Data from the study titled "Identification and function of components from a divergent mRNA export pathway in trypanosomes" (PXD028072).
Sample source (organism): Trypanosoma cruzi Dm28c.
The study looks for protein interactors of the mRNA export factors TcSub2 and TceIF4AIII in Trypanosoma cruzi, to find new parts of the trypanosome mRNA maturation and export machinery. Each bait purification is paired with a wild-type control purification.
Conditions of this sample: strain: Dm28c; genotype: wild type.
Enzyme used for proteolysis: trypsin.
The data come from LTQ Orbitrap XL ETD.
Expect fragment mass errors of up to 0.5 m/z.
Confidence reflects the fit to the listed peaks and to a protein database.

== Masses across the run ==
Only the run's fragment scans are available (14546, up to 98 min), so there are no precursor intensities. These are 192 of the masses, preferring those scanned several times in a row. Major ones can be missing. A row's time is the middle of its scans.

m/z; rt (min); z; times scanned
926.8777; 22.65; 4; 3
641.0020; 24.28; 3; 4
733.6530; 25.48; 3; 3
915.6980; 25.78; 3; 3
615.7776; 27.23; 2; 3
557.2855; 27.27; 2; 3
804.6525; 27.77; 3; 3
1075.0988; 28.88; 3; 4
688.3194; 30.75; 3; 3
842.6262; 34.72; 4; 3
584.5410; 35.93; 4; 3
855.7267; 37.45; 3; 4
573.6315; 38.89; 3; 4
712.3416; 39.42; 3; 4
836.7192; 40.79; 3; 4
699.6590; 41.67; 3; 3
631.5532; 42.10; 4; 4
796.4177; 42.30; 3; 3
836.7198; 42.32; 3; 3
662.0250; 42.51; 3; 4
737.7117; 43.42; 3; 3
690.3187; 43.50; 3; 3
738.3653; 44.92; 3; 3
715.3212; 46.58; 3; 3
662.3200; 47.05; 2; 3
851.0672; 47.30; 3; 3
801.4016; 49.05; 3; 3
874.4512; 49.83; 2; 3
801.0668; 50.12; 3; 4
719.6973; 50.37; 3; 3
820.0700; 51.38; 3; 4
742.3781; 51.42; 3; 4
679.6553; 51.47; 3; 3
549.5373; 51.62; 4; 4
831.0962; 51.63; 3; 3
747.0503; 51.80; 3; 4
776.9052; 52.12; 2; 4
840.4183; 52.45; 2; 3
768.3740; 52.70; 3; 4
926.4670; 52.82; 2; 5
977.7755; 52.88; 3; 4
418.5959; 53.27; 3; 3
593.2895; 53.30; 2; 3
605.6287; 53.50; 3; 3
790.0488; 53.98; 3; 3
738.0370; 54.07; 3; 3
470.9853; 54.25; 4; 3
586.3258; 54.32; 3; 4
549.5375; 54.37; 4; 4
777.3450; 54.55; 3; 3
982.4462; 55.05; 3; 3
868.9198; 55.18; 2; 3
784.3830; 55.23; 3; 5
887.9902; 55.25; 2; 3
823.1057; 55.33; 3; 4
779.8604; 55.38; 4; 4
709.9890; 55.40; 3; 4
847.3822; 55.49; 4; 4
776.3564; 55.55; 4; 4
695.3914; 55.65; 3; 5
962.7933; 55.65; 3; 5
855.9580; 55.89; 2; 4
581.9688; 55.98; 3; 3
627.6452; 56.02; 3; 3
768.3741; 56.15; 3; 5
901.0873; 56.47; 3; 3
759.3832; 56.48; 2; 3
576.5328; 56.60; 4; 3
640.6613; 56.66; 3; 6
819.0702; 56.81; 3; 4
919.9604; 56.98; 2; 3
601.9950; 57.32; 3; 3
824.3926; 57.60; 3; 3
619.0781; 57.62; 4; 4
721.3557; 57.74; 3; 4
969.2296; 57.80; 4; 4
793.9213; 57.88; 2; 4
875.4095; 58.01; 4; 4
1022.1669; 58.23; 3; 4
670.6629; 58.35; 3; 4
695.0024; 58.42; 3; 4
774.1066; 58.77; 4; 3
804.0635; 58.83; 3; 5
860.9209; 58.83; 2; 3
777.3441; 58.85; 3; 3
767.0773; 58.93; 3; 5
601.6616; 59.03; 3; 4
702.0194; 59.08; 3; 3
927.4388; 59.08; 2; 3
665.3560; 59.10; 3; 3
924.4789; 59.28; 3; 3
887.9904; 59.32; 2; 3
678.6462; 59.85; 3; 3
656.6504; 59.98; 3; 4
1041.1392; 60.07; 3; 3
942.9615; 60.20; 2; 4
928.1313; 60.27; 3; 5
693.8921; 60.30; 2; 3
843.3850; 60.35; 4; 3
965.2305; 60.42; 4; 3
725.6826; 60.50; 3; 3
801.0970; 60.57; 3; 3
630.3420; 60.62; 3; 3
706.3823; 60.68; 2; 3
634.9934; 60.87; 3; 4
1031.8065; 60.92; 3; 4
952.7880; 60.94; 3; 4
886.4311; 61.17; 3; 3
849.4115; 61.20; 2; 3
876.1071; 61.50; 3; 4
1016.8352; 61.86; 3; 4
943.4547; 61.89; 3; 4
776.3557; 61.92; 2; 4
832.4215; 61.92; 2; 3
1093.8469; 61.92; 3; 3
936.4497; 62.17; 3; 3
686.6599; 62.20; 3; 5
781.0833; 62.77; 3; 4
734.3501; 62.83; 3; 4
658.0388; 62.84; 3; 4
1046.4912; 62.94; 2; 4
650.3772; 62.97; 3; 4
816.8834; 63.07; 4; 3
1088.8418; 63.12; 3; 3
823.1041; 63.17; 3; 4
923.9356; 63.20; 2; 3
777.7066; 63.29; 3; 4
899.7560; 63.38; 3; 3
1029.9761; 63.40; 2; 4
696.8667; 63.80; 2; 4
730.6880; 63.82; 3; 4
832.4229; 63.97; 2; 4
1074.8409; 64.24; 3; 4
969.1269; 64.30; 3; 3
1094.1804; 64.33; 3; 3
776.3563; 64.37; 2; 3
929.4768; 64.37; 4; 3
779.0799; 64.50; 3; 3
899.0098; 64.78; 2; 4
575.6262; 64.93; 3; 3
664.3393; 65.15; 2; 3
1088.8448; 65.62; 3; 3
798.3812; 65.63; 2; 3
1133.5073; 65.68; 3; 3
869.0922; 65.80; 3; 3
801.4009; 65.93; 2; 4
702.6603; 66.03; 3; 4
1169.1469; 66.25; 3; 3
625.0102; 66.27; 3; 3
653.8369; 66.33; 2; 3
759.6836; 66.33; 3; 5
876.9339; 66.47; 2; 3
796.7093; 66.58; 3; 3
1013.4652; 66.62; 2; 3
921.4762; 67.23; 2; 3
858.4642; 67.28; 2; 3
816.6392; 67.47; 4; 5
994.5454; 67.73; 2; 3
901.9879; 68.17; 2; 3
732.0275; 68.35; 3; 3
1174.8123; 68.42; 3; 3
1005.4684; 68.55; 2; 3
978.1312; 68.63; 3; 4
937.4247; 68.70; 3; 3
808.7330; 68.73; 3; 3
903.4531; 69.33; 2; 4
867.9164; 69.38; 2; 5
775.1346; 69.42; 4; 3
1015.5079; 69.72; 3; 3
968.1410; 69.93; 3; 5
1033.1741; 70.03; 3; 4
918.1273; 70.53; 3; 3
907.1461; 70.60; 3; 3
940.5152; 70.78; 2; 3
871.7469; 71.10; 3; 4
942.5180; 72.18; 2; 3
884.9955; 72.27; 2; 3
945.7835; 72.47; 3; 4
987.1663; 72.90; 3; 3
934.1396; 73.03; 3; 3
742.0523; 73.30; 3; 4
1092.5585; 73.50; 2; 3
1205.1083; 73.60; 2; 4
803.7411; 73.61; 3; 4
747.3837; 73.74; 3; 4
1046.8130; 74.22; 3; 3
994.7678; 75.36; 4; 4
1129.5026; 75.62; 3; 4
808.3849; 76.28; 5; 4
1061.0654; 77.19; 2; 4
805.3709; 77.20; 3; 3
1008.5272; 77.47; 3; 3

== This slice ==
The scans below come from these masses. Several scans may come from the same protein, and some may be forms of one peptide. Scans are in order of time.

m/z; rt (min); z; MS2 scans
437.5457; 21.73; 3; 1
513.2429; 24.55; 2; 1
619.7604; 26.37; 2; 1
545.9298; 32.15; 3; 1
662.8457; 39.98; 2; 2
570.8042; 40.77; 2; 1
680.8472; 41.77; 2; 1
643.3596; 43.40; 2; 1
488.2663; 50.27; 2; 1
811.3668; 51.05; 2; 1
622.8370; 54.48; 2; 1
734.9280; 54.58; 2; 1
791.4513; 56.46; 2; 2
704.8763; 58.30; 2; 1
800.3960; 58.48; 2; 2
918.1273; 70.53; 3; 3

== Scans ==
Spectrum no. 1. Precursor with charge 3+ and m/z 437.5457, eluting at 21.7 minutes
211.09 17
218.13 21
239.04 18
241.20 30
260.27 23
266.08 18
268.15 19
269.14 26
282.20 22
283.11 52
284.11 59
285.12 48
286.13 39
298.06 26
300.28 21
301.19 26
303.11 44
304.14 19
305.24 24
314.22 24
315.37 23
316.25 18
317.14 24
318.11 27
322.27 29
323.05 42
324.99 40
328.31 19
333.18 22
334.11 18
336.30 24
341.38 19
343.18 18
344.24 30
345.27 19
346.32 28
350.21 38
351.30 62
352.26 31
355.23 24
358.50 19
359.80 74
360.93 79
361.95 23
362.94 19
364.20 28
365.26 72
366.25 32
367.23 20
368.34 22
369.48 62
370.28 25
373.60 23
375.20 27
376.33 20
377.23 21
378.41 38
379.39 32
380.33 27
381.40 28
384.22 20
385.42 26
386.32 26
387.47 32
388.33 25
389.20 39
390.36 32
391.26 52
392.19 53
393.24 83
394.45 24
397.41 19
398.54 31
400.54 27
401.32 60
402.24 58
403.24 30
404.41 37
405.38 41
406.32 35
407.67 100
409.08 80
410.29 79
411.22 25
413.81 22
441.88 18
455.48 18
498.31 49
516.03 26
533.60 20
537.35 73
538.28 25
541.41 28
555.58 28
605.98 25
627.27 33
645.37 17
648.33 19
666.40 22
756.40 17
Peptide: ERTEEETAFAK (0.95)
From: Cytochrome c oxidase subunit IV (TCDM_05015, V5BF65)
What each peak is: 218.13 is y2 | 365.26 is y3 | 537.35 is y5 | 666.40 is y6 | 398.54 is y7++ | 645.37 is b5 | 269.14 is y5++ or b2-NH3 | 538.28 is y5 iso1

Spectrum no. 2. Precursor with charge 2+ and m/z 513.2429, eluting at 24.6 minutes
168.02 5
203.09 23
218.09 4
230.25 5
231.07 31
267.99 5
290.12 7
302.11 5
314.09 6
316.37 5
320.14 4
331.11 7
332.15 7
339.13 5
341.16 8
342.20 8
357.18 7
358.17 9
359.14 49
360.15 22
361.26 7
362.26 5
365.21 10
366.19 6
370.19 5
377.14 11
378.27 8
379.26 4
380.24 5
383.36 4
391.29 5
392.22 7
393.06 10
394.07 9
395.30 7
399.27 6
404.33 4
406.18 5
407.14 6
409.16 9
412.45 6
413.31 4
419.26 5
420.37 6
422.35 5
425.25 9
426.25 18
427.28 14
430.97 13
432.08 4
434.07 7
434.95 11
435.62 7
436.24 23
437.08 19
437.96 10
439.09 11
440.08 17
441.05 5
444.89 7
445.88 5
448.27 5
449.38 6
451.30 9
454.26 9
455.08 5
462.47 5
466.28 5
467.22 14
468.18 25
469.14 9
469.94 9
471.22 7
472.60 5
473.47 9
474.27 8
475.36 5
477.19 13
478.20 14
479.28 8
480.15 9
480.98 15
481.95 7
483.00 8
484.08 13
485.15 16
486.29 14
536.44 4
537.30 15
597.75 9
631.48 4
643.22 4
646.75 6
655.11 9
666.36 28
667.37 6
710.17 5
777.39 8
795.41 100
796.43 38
Compared with scan 1, this peptide measures about 285.14 Da lighter. Shared peaks include scan 1's y2, y3, y5 and y6. Shifted by that mass: that scan's b5 to 360.15 (b3 here).
Peptide: TEEETAFAK (0.99)
From: Cytochrome c oxidase subunit IV (TCDM_05015, V5BF65)
What each peak is: 218.09 is y2 | 365.21 is y3 | 436.24 is y4 | 537.30 is y5 | 666.36 is y6 | 795.41 is y7 | 231.07 is b2 | 360.15 is b3 | 419.26 is y4-NH3 | 777.39 is y7-H2O | 342.20 is b3-H2O | 471.22 is b4-H2O | 643.22 is b6-H2O | 203.09 is a2 | 361.26 is b3 iso1 | 667.37 is y6 iso1 | 796.43 is y7 iso1

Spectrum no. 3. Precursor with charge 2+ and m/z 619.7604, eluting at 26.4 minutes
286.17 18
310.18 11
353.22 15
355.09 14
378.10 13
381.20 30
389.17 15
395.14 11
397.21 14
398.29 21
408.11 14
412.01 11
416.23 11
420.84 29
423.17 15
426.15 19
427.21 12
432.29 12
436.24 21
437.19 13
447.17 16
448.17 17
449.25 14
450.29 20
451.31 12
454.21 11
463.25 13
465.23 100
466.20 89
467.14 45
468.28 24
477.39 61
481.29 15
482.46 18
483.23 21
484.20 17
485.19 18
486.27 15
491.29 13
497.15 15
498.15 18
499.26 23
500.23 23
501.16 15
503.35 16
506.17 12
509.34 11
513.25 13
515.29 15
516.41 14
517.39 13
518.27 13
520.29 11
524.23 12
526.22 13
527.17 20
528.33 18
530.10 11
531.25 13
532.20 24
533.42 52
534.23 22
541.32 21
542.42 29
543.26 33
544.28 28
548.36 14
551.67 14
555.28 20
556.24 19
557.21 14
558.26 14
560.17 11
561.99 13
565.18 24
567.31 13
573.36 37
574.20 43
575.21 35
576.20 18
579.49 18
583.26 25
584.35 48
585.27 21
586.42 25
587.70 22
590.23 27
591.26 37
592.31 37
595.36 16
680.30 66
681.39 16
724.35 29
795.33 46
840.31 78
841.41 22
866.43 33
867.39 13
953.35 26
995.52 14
Peptide: TAAEAAEEC(+57.02)MR (0.90); or EGVLC(+57.02)DENM(+15.99)R (0.05)
More than one peptide fits the precursor and some of the fragments.
From: Orotidine 5'-phosphate decarboxylase (C3747_31g120, A0A2V2X5J6)
What each peak is (best match): 595.36 is y4 | 724.35 is y5 | 795.33 is y6 | 866.43 is y7 | 995.52 is y8 | 515.29 is b6 | 448.17 is y3-H2O | 867.39 is y7 iso1

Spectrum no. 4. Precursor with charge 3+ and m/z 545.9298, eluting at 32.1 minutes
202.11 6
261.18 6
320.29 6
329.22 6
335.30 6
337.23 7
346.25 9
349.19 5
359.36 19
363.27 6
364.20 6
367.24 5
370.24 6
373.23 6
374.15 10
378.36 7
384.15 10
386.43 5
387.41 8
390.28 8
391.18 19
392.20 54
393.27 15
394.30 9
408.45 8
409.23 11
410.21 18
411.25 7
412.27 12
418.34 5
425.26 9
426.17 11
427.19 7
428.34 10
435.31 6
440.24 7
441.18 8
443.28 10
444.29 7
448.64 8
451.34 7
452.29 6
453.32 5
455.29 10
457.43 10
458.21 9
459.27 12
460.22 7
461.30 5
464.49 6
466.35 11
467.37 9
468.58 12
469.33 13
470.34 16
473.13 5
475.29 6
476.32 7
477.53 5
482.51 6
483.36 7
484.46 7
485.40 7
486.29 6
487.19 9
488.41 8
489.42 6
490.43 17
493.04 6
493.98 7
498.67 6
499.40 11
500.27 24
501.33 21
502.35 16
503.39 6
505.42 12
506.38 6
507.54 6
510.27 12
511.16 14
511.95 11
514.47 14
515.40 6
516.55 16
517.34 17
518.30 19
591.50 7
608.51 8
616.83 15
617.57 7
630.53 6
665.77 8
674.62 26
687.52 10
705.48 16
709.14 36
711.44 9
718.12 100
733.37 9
Peptide: SNSDERLENTMIAR (0.95)
From: Cytochrome c oxidase subunit IV (TCDM_05015, V5BF65)
What each peak is: 359.36 is y3 | 490.43 is y4 | 591.50 is y5 | 705.48 is y6 | 616.83 is y10++ | 674.62 is y11++ | 718.12 is y12++ | 202.11 is b2 | 466.35 is b8++ | 709.14 is y12-H2O++

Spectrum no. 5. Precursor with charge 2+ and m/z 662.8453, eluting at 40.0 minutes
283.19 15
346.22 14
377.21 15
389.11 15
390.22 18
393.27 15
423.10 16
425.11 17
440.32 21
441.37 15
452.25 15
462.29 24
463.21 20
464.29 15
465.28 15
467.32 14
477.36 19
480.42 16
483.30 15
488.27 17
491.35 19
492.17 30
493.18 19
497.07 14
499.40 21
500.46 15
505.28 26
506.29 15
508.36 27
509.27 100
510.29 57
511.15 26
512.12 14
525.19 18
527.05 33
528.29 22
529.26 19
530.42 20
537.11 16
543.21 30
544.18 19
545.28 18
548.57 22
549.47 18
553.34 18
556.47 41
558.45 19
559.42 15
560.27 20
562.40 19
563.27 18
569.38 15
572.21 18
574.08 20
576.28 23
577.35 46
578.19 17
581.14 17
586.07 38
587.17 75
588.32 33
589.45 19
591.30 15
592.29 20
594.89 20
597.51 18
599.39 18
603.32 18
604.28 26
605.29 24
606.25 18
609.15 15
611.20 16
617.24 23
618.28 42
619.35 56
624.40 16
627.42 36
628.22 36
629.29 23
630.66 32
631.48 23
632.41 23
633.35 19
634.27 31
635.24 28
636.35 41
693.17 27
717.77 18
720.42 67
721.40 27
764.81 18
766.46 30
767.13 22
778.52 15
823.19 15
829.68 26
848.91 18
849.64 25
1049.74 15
Peptide: SGIFTVAGSQTTR (0.90)
From: Flagellum-adhesion glycoprotein (TCDM_03244, V5BP43)
What each peak is: 377.21 is y3 | 505.28 is y4 | 592.29 is y5 | 720.42 is y7 | 619.35 is y12++ | 488.27 is b5-H2O or y4-NH3 | 721.40 is y7 iso1

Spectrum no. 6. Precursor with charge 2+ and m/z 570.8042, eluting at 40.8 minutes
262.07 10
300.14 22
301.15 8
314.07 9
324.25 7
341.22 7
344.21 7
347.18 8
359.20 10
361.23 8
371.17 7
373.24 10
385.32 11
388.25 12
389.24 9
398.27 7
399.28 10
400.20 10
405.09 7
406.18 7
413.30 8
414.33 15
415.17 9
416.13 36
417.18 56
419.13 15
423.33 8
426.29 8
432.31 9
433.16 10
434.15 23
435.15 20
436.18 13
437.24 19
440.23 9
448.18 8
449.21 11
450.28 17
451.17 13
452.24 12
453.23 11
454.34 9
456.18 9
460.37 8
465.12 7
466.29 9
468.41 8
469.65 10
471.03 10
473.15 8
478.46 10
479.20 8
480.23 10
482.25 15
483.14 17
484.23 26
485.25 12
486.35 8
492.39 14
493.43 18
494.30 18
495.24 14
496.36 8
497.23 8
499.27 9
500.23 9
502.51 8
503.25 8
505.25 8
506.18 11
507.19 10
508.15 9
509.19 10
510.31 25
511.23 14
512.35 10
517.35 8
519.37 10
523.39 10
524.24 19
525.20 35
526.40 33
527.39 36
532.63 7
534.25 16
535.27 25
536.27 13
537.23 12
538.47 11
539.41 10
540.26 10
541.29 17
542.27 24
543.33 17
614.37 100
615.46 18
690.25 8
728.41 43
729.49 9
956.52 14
Peptide: ALDLNPENVR (0.99)
From: Hsc70-interacting protein (TCDM_02981, V5BUJ8)
What each peak is: 388.25 is y3 | 517.35 is y4 | 614.37 is y5 | 728.41 is y6 | 956.52 is y8 | 300.14 is b3 | 413.30 is b4 | 527.39 is b5 | 371.17 is y3-NH3 | 510.31 is b5-NH3 | 385.32 is a4 | 615.46 is y5 iso1 | 729.49 is y6 iso1

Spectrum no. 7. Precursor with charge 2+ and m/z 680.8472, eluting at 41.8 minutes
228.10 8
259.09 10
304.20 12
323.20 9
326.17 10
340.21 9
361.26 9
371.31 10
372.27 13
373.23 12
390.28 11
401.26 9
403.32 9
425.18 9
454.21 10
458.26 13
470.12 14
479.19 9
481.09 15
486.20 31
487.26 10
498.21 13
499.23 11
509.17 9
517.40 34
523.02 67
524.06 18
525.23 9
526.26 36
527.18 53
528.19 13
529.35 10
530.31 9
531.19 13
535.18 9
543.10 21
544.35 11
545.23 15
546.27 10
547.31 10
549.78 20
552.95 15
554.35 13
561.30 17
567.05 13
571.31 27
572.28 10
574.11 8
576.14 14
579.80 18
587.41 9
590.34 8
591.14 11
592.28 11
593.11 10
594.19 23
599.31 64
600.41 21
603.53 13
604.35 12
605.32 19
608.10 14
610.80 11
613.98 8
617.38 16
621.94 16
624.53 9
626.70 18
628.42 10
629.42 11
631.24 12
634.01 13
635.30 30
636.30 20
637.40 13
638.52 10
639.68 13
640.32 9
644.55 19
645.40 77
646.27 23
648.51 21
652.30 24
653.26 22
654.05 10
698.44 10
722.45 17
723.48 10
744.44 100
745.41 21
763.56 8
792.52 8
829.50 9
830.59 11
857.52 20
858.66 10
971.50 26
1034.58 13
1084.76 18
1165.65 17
Peptide: EM(+15.99)LNIVQNVER (0.99)
From: Cytochrome c oxidase subunit IV (TCDM_05015, V5BF65)
What each peak is: 304.20 is y2 | 403.32 is y3 | 517.40 is y4 | 645.40 is y5 | 744.44 is y6 | 857.52 is y7 | 971.50 is y8 | 1084.76 is y9 | 390.28 is b3 | 617.38 is b5 | 259.09 is b2-H2O | 372.27 is b3-H2O | 486.20 is b4-H2O | 599.31 is b5-H2O | 600.41 is b5-H2O iso1 | 646.27 is y5 iso1 | 745.41 is y6 iso1 | 858.66 is y7 iso1

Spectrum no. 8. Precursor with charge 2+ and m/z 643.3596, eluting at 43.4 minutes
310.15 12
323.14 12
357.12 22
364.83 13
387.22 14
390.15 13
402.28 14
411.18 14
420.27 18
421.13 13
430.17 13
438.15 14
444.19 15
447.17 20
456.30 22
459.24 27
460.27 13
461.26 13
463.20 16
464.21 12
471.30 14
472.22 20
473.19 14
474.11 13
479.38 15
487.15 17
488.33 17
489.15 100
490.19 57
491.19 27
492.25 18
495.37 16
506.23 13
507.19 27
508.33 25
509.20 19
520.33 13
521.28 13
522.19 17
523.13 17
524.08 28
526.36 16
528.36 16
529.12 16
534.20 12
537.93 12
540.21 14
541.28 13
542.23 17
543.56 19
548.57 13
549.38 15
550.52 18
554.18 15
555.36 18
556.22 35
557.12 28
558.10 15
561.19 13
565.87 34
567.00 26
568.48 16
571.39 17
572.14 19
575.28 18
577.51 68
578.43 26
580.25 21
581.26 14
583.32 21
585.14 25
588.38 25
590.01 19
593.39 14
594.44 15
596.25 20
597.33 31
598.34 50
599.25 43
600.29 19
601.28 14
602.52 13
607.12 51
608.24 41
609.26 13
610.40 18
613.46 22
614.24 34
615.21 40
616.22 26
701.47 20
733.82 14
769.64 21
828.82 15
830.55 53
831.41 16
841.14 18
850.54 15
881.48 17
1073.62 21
Peptide: VLSGVELEAVNR (0.90)
From: Hsc70-interacting protein (TCDM_02981, V5BUJ8)
What each peak is: 459.24 is y4 | 588.38 is y5 | 701.47 is y6 | 830.55 is y7 | 1073.62 is y10 | 357.12 is b4 | 456.30 is b5 | 831.41 is y7 iso1

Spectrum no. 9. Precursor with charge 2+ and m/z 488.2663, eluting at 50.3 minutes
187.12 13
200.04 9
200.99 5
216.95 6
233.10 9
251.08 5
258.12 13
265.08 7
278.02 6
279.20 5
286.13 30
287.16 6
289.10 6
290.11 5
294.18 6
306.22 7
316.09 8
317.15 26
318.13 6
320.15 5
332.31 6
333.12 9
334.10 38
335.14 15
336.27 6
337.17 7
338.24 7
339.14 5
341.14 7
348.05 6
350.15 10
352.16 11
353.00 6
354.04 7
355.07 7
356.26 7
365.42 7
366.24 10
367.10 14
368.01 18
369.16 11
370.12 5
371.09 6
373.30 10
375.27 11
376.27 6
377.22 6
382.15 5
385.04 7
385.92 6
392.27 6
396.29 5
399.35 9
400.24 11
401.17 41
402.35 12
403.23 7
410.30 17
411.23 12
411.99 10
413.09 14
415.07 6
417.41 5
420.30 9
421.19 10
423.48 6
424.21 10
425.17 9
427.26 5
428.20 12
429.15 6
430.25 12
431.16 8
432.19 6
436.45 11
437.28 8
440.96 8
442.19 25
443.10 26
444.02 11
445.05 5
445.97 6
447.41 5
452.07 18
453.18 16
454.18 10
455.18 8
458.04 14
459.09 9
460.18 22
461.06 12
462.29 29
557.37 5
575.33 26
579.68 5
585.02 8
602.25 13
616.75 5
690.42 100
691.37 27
Peptide: VWDISSLR (0.95)
From: Coatomer subunit alpha (TCDM_02435, V5DMR8)
What each peak is: 375.27 is y3 | 462.29 is y4 | 575.33 is y5 | 690.42 is y6 | 286.13 is b2 | 401.17 is b3 | 557.37 is y5-H2O | 258.12 is a2 | 402.35 is b3 iso1 | 691.37 is y6 iso1

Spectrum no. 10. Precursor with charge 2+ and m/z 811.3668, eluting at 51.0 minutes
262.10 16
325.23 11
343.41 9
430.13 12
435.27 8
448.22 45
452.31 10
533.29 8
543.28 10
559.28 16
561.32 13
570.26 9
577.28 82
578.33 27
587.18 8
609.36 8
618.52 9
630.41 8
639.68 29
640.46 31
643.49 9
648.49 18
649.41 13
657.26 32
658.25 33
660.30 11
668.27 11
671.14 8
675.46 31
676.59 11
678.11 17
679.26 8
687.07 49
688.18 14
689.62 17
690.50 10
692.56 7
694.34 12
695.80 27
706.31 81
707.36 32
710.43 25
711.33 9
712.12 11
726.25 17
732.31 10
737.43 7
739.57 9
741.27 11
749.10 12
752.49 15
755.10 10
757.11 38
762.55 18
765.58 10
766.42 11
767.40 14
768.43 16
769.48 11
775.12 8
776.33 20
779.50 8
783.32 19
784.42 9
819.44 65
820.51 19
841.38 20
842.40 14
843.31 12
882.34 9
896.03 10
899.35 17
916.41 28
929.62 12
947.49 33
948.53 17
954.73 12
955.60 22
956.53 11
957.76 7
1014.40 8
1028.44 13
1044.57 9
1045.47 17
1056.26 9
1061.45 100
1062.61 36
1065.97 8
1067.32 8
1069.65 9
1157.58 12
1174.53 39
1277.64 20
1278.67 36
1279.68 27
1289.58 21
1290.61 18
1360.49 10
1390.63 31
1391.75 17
Peptide: AC(+57.02)TDLNQLEEWSR (0.99)
From: Cytochrome c oxidase subunit IV (TCDM_05015, V5BF65)
What each peak is: 262.10 is y2 | 448.22 is y3 | 577.28 is y4 | 706.31 is y5 | 819.44 is y6 | 947.49 is y7 | 1061.45 is y8 | 1289.58 is y10 | 1390.63 is y11 | 695.80 is y11++ | 561.32 is b5 | 916.41 is b8 | 1045.47 is b9 | 1360.49 is b11 | 559.28 is y4-H2O | 430.13 is b4-H2O | 543.28 is b5-H2O | 657.26 is b6-H2O | 658.25 is b6-NH3 | 899.35 is b8-NH3 | 1028.44 is b9-NH3 | 533.29 is a5 | 1174.53 is y9 or b10 | 578.33 is y4 iso1 | 707.36 is y5 iso1 | 820.51 is y6 iso1 | 948.53 is y7 iso1 | 1062.61 is y8 iso1 | 1290.61 is y10 iso1 | 1391.75 is y11 iso1

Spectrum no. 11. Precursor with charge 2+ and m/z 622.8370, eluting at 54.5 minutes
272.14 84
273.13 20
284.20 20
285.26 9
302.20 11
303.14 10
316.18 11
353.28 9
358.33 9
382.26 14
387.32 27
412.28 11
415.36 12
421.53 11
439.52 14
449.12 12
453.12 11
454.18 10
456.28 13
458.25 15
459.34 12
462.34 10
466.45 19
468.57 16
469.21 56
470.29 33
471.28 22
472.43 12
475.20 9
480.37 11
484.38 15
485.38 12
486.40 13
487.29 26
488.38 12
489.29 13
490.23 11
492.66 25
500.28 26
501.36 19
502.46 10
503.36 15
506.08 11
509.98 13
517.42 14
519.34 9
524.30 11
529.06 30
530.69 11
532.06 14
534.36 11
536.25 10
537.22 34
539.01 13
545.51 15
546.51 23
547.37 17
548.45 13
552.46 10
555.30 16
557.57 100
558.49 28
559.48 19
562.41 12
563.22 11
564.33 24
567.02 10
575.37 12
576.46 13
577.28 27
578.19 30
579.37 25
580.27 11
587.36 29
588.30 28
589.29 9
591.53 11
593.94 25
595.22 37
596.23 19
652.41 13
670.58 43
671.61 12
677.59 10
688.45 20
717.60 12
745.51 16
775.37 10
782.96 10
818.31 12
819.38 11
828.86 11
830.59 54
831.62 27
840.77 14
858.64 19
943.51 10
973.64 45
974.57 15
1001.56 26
Peptide: STLLC(+57.02)IGLDPR (0.99)
From: Orotidine 5'-phosphate decarboxylase (C3747_31g120, A0A2V2X5J6)
What each peak is: 272.14 is y2 | 387.32 is y3 | 500.28 is y4 | 557.57 is y5 | 670.58 is y6 | 830.59 is y7 | 943.51 is y8 | 302.20 is b3 | 415.36 is b4 | 575.37 is b5 | 688.45 is b6 | 745.51 is b7 | 858.64 is b8 | 973.64 is b9 | 284.20 is b3-H2O | 558.49 is y5 iso1 | 671.61 is y6 iso1 | 831.62 is y7 iso1 | 974.57 is b9 iso1

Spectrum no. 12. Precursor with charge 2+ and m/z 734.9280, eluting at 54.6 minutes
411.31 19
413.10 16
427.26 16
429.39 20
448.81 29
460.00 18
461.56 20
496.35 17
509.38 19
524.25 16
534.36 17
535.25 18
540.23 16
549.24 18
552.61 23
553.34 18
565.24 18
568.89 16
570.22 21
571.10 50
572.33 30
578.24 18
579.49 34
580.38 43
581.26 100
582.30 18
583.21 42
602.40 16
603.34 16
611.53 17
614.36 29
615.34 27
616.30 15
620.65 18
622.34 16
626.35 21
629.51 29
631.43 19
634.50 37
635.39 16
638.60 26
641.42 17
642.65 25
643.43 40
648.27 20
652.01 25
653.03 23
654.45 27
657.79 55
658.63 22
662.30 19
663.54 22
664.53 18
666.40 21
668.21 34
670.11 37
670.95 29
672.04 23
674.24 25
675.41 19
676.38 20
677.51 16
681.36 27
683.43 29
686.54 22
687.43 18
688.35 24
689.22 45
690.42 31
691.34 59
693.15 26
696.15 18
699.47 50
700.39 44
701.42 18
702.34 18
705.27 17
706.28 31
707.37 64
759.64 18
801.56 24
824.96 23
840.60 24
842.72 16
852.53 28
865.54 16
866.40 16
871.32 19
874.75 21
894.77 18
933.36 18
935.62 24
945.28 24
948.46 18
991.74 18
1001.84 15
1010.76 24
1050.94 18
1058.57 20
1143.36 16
Peptide: IALLGAETAGLVNRA (0.90)
From: Coatomer subunit alpha (TCDM_02435, V5DMR8)
What each peak is: 629.51 is y6 | 700.39 is y7 | 801.56 is y8 | 1058.57 is y11 | 411.31 is b4 | 668.21 is b7 | 840.60 is b9 | 701.42 is y7 iso1

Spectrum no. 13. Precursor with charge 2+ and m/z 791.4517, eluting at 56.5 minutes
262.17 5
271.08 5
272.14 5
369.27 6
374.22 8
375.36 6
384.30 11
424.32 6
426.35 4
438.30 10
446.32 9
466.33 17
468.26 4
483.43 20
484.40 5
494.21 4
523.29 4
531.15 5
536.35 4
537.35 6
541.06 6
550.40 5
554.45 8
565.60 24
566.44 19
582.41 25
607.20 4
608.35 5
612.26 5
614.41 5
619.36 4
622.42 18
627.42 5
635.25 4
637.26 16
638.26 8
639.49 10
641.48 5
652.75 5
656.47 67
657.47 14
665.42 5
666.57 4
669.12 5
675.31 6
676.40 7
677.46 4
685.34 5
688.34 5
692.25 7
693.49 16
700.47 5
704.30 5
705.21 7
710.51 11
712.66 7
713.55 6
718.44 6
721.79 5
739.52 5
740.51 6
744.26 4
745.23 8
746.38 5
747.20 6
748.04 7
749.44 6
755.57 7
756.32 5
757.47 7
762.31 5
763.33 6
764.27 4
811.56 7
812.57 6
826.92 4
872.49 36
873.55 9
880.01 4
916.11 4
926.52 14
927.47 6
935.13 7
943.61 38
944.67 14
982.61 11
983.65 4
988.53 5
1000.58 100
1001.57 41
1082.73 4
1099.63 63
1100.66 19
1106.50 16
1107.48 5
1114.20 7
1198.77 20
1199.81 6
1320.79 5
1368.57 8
Peptide: NVGLVVGATDPIALSR (0.99)
From: Orotidine 5'-phosphate decarboxylase (C3747_31g120, A0A2V2X5J6)
What each peak is: 262.17 is y2 | 446.32 is y4 | 656.47 is y6 | 872.49 is y8 | 943.61 is y9 | 1000.58 is y10 | 1099.63 is y11 | 550.40 is y11++ | 1198.77 is y12 | 384.30 is b4 | 483.43 is b5 | 582.41 is b6 | 639.49 is b7 | 710.51 is b8 | 811.56 is b9 | 926.52 is b10 | 1320.79 is b14 | 982.61 is y10-H2O | 1082.73 is y11-NH3 | 466.33 is b5-NH3 | 622.42 is b7-NH3 | 693.49 is b8-NH3 | 554.45 is a6 | 484.40 is b5 iso1 | 657.47 is y6 iso1 | 873.55 is y8 iso1 | 927.47 is b10 iso1 | 944.67 is y9 iso1 | 1001.57 is y10 iso1 | 1100.66 is y11 iso1 | 1199.81 is y12 iso1

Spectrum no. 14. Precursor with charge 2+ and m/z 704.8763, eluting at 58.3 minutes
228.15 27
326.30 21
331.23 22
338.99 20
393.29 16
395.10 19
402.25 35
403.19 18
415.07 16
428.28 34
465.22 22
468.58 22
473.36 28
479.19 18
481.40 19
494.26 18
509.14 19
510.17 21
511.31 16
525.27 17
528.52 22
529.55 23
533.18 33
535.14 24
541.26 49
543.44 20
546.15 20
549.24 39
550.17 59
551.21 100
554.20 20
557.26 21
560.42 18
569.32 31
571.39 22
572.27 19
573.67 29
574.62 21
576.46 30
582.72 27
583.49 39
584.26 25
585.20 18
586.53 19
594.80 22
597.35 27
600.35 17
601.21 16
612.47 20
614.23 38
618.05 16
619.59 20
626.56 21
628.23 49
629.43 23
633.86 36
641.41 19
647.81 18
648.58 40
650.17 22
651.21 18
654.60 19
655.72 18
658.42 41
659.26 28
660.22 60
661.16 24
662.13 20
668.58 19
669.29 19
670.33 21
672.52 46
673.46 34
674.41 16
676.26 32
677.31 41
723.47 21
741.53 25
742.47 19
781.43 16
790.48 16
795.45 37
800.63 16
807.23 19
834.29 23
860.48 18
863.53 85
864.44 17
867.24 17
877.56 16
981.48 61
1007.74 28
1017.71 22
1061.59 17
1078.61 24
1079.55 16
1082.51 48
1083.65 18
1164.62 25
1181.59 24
Peptide: LNVTDAVFFAPSK (0.99)
From: Coatomer subunit alpha (TCDM_02435, V5DMR8)
What each peak is: 331.23 is y3 | 402.25 is y4 | 549.24 is y5 | 795.45 is y7 | 981.48 is y9 | 1082.51 is y10 | 1181.59 is y11 | 648.58 is y12++ | 228.15 is b2 | 428.28 is b4 | 614.23 is b6 | 860.48 is b8 | 1078.61 is b10 | 1164.62 is y11-NH3 | 525.27 is b5-H2O | 1079.55 is b10 iso1 | 1083.65 is y10 iso1

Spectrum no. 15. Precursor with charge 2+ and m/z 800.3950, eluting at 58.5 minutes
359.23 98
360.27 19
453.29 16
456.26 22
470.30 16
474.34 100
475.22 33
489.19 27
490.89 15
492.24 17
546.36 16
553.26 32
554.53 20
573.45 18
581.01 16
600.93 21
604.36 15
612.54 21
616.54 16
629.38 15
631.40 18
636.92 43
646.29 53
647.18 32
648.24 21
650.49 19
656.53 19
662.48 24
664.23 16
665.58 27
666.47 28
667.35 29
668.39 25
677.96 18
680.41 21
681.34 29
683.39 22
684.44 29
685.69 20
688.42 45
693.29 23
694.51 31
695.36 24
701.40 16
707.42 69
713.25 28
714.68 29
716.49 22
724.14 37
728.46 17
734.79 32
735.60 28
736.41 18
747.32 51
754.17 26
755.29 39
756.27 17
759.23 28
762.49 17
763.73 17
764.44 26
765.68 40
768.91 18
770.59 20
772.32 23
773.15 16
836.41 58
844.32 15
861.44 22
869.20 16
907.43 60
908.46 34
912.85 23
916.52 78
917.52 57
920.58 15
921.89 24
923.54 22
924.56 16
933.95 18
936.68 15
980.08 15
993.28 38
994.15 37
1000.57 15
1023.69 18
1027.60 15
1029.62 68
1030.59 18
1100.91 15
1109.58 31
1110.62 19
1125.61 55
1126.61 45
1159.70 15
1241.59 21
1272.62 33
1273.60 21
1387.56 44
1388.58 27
Peptide: EVVNELLDDVDPSR (0.99)
From: Cytochrome c oxidase subunit IV (TCDM_05015, V5BF65)
What each peak is: 359.23 is y3 | 474.34 is y4 | 573.45 is y5 | 688.42 is y6 | 916.52 is y8 | 1029.62 is y9 | 1272.62 is y11 | 636.92 is y11++ | 684.44 is b6 | 1027.60 is b9 | 1241.59 is b11 | 456.26 is y4-H2O | 553.26 is b5-H2O | 666.47 is b6-H2O | 667.35 is b6-NH3 | 656.53 is a6 | 360.27 is y3 iso1 | 475.22 is y4 iso1 | 917.52 is y8 iso1 | 1030.59 is y9 iso1 | 1273.60 is y11 iso1

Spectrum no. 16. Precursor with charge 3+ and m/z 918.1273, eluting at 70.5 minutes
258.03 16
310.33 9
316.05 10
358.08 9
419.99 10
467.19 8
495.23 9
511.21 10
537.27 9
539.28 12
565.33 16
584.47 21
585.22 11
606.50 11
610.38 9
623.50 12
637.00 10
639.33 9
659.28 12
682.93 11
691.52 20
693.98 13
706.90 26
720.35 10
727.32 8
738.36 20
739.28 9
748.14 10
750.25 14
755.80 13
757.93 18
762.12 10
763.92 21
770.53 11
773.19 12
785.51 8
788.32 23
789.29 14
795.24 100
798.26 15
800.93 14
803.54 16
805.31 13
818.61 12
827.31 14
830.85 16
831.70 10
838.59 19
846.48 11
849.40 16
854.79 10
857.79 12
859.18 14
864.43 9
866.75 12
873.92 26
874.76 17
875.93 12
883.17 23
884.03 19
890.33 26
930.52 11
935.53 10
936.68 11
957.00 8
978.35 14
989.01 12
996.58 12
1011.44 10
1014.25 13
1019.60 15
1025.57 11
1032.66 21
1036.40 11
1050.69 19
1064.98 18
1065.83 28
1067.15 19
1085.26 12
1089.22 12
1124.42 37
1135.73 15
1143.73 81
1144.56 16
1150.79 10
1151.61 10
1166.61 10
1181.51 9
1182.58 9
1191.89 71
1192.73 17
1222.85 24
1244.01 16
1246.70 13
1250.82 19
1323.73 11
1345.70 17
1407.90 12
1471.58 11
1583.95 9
Peptide: unassigned

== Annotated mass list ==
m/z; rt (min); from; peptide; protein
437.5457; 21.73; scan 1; ERTEEETAFAK; Cytochrome c oxidase subunit IV (V5BF65)
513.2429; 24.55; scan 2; TEEETAFAK; Cytochrome c oxidase subunit IV (V5BF65)
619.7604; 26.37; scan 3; TAAEAAEEC(+57.02)MR; Orotidine 5'-phosphate decarboxylase (A0A2V2X5J6)
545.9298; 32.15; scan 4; SNSDERLENTMIAR; Cytochrome c oxidase subunit IV (V5BF65)
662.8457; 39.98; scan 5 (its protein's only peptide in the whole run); SGIFTVAGSQTTR; Flagellum-adhesion glycoprotein (V5BP43) (rests on one peptide)
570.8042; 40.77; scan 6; ALDLNPENVR; Hsc70-interacting protein (V5BUJ8)
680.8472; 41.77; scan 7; EM(+15.99)LNIVQNVER; Cytochrome c oxidase subunit IV (V5BF65)
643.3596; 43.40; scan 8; VLSGVELEAVNR; Hsc70-interacting protein (V5BUJ8)
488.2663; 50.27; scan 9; VWDISSLR; Coatomer subunit alpha (V5DMR8)
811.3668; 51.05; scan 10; AC(+57.02)TDLNQLEEWSR; Cytochrome c oxidase subunit IV (V5BF65)
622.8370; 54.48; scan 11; STLLC(+57.02)IGLDPR; Orotidine 5'-phosphate decarboxylase (A0A2V2X5J6)
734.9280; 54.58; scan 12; IALLGAETAGLVNRA; Coatomer subunit alpha (V5DMR8)
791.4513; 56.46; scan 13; NVGLVVGATDPIALSR; Orotidine 5'-phosphate decarboxylase (A0A2V2X5J6)
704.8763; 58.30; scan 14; LNVTDAVFFAPSK; Coatomer subunit alpha (V5DMR8)
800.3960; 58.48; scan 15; EVVNELLDDVDPSR; Cytochrome c oxidase subunit IV (V5BF65)
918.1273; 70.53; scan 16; not assigned; -

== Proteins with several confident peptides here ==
- Scans 1, 2, 4, 7, 10 and 15: 6 peptides of Cytochrome c oxidase subunit IV (TCDM_05015, V5BF65). These scans cover residues 56-66, 124-137, 229-239, 256-269 and 278-290 of its 334 residues.
- Scans 3, 11 and 13: 3 peptides of Orotidine 5'-phosphate decarboxylase (C3747_31g120, A0A2V2X5J6). These scans cover residues 15-25, 28-38 and 173-188 of its 458 residues.
- Scans 6 and 8: 2 peptides of Hsc70-interacting protein (TCDM_02981, V5BUJ8). These scans cover residues 3-14 and 164-173 of its 382 residues.
- Scans 9, 12 and 14: 3 peptides of Coatomer subunit alpha (TCDM_02435, V5DMR8). These scans cover residues 161-168, 395-407 and 1179-1193 of its 1193 residues.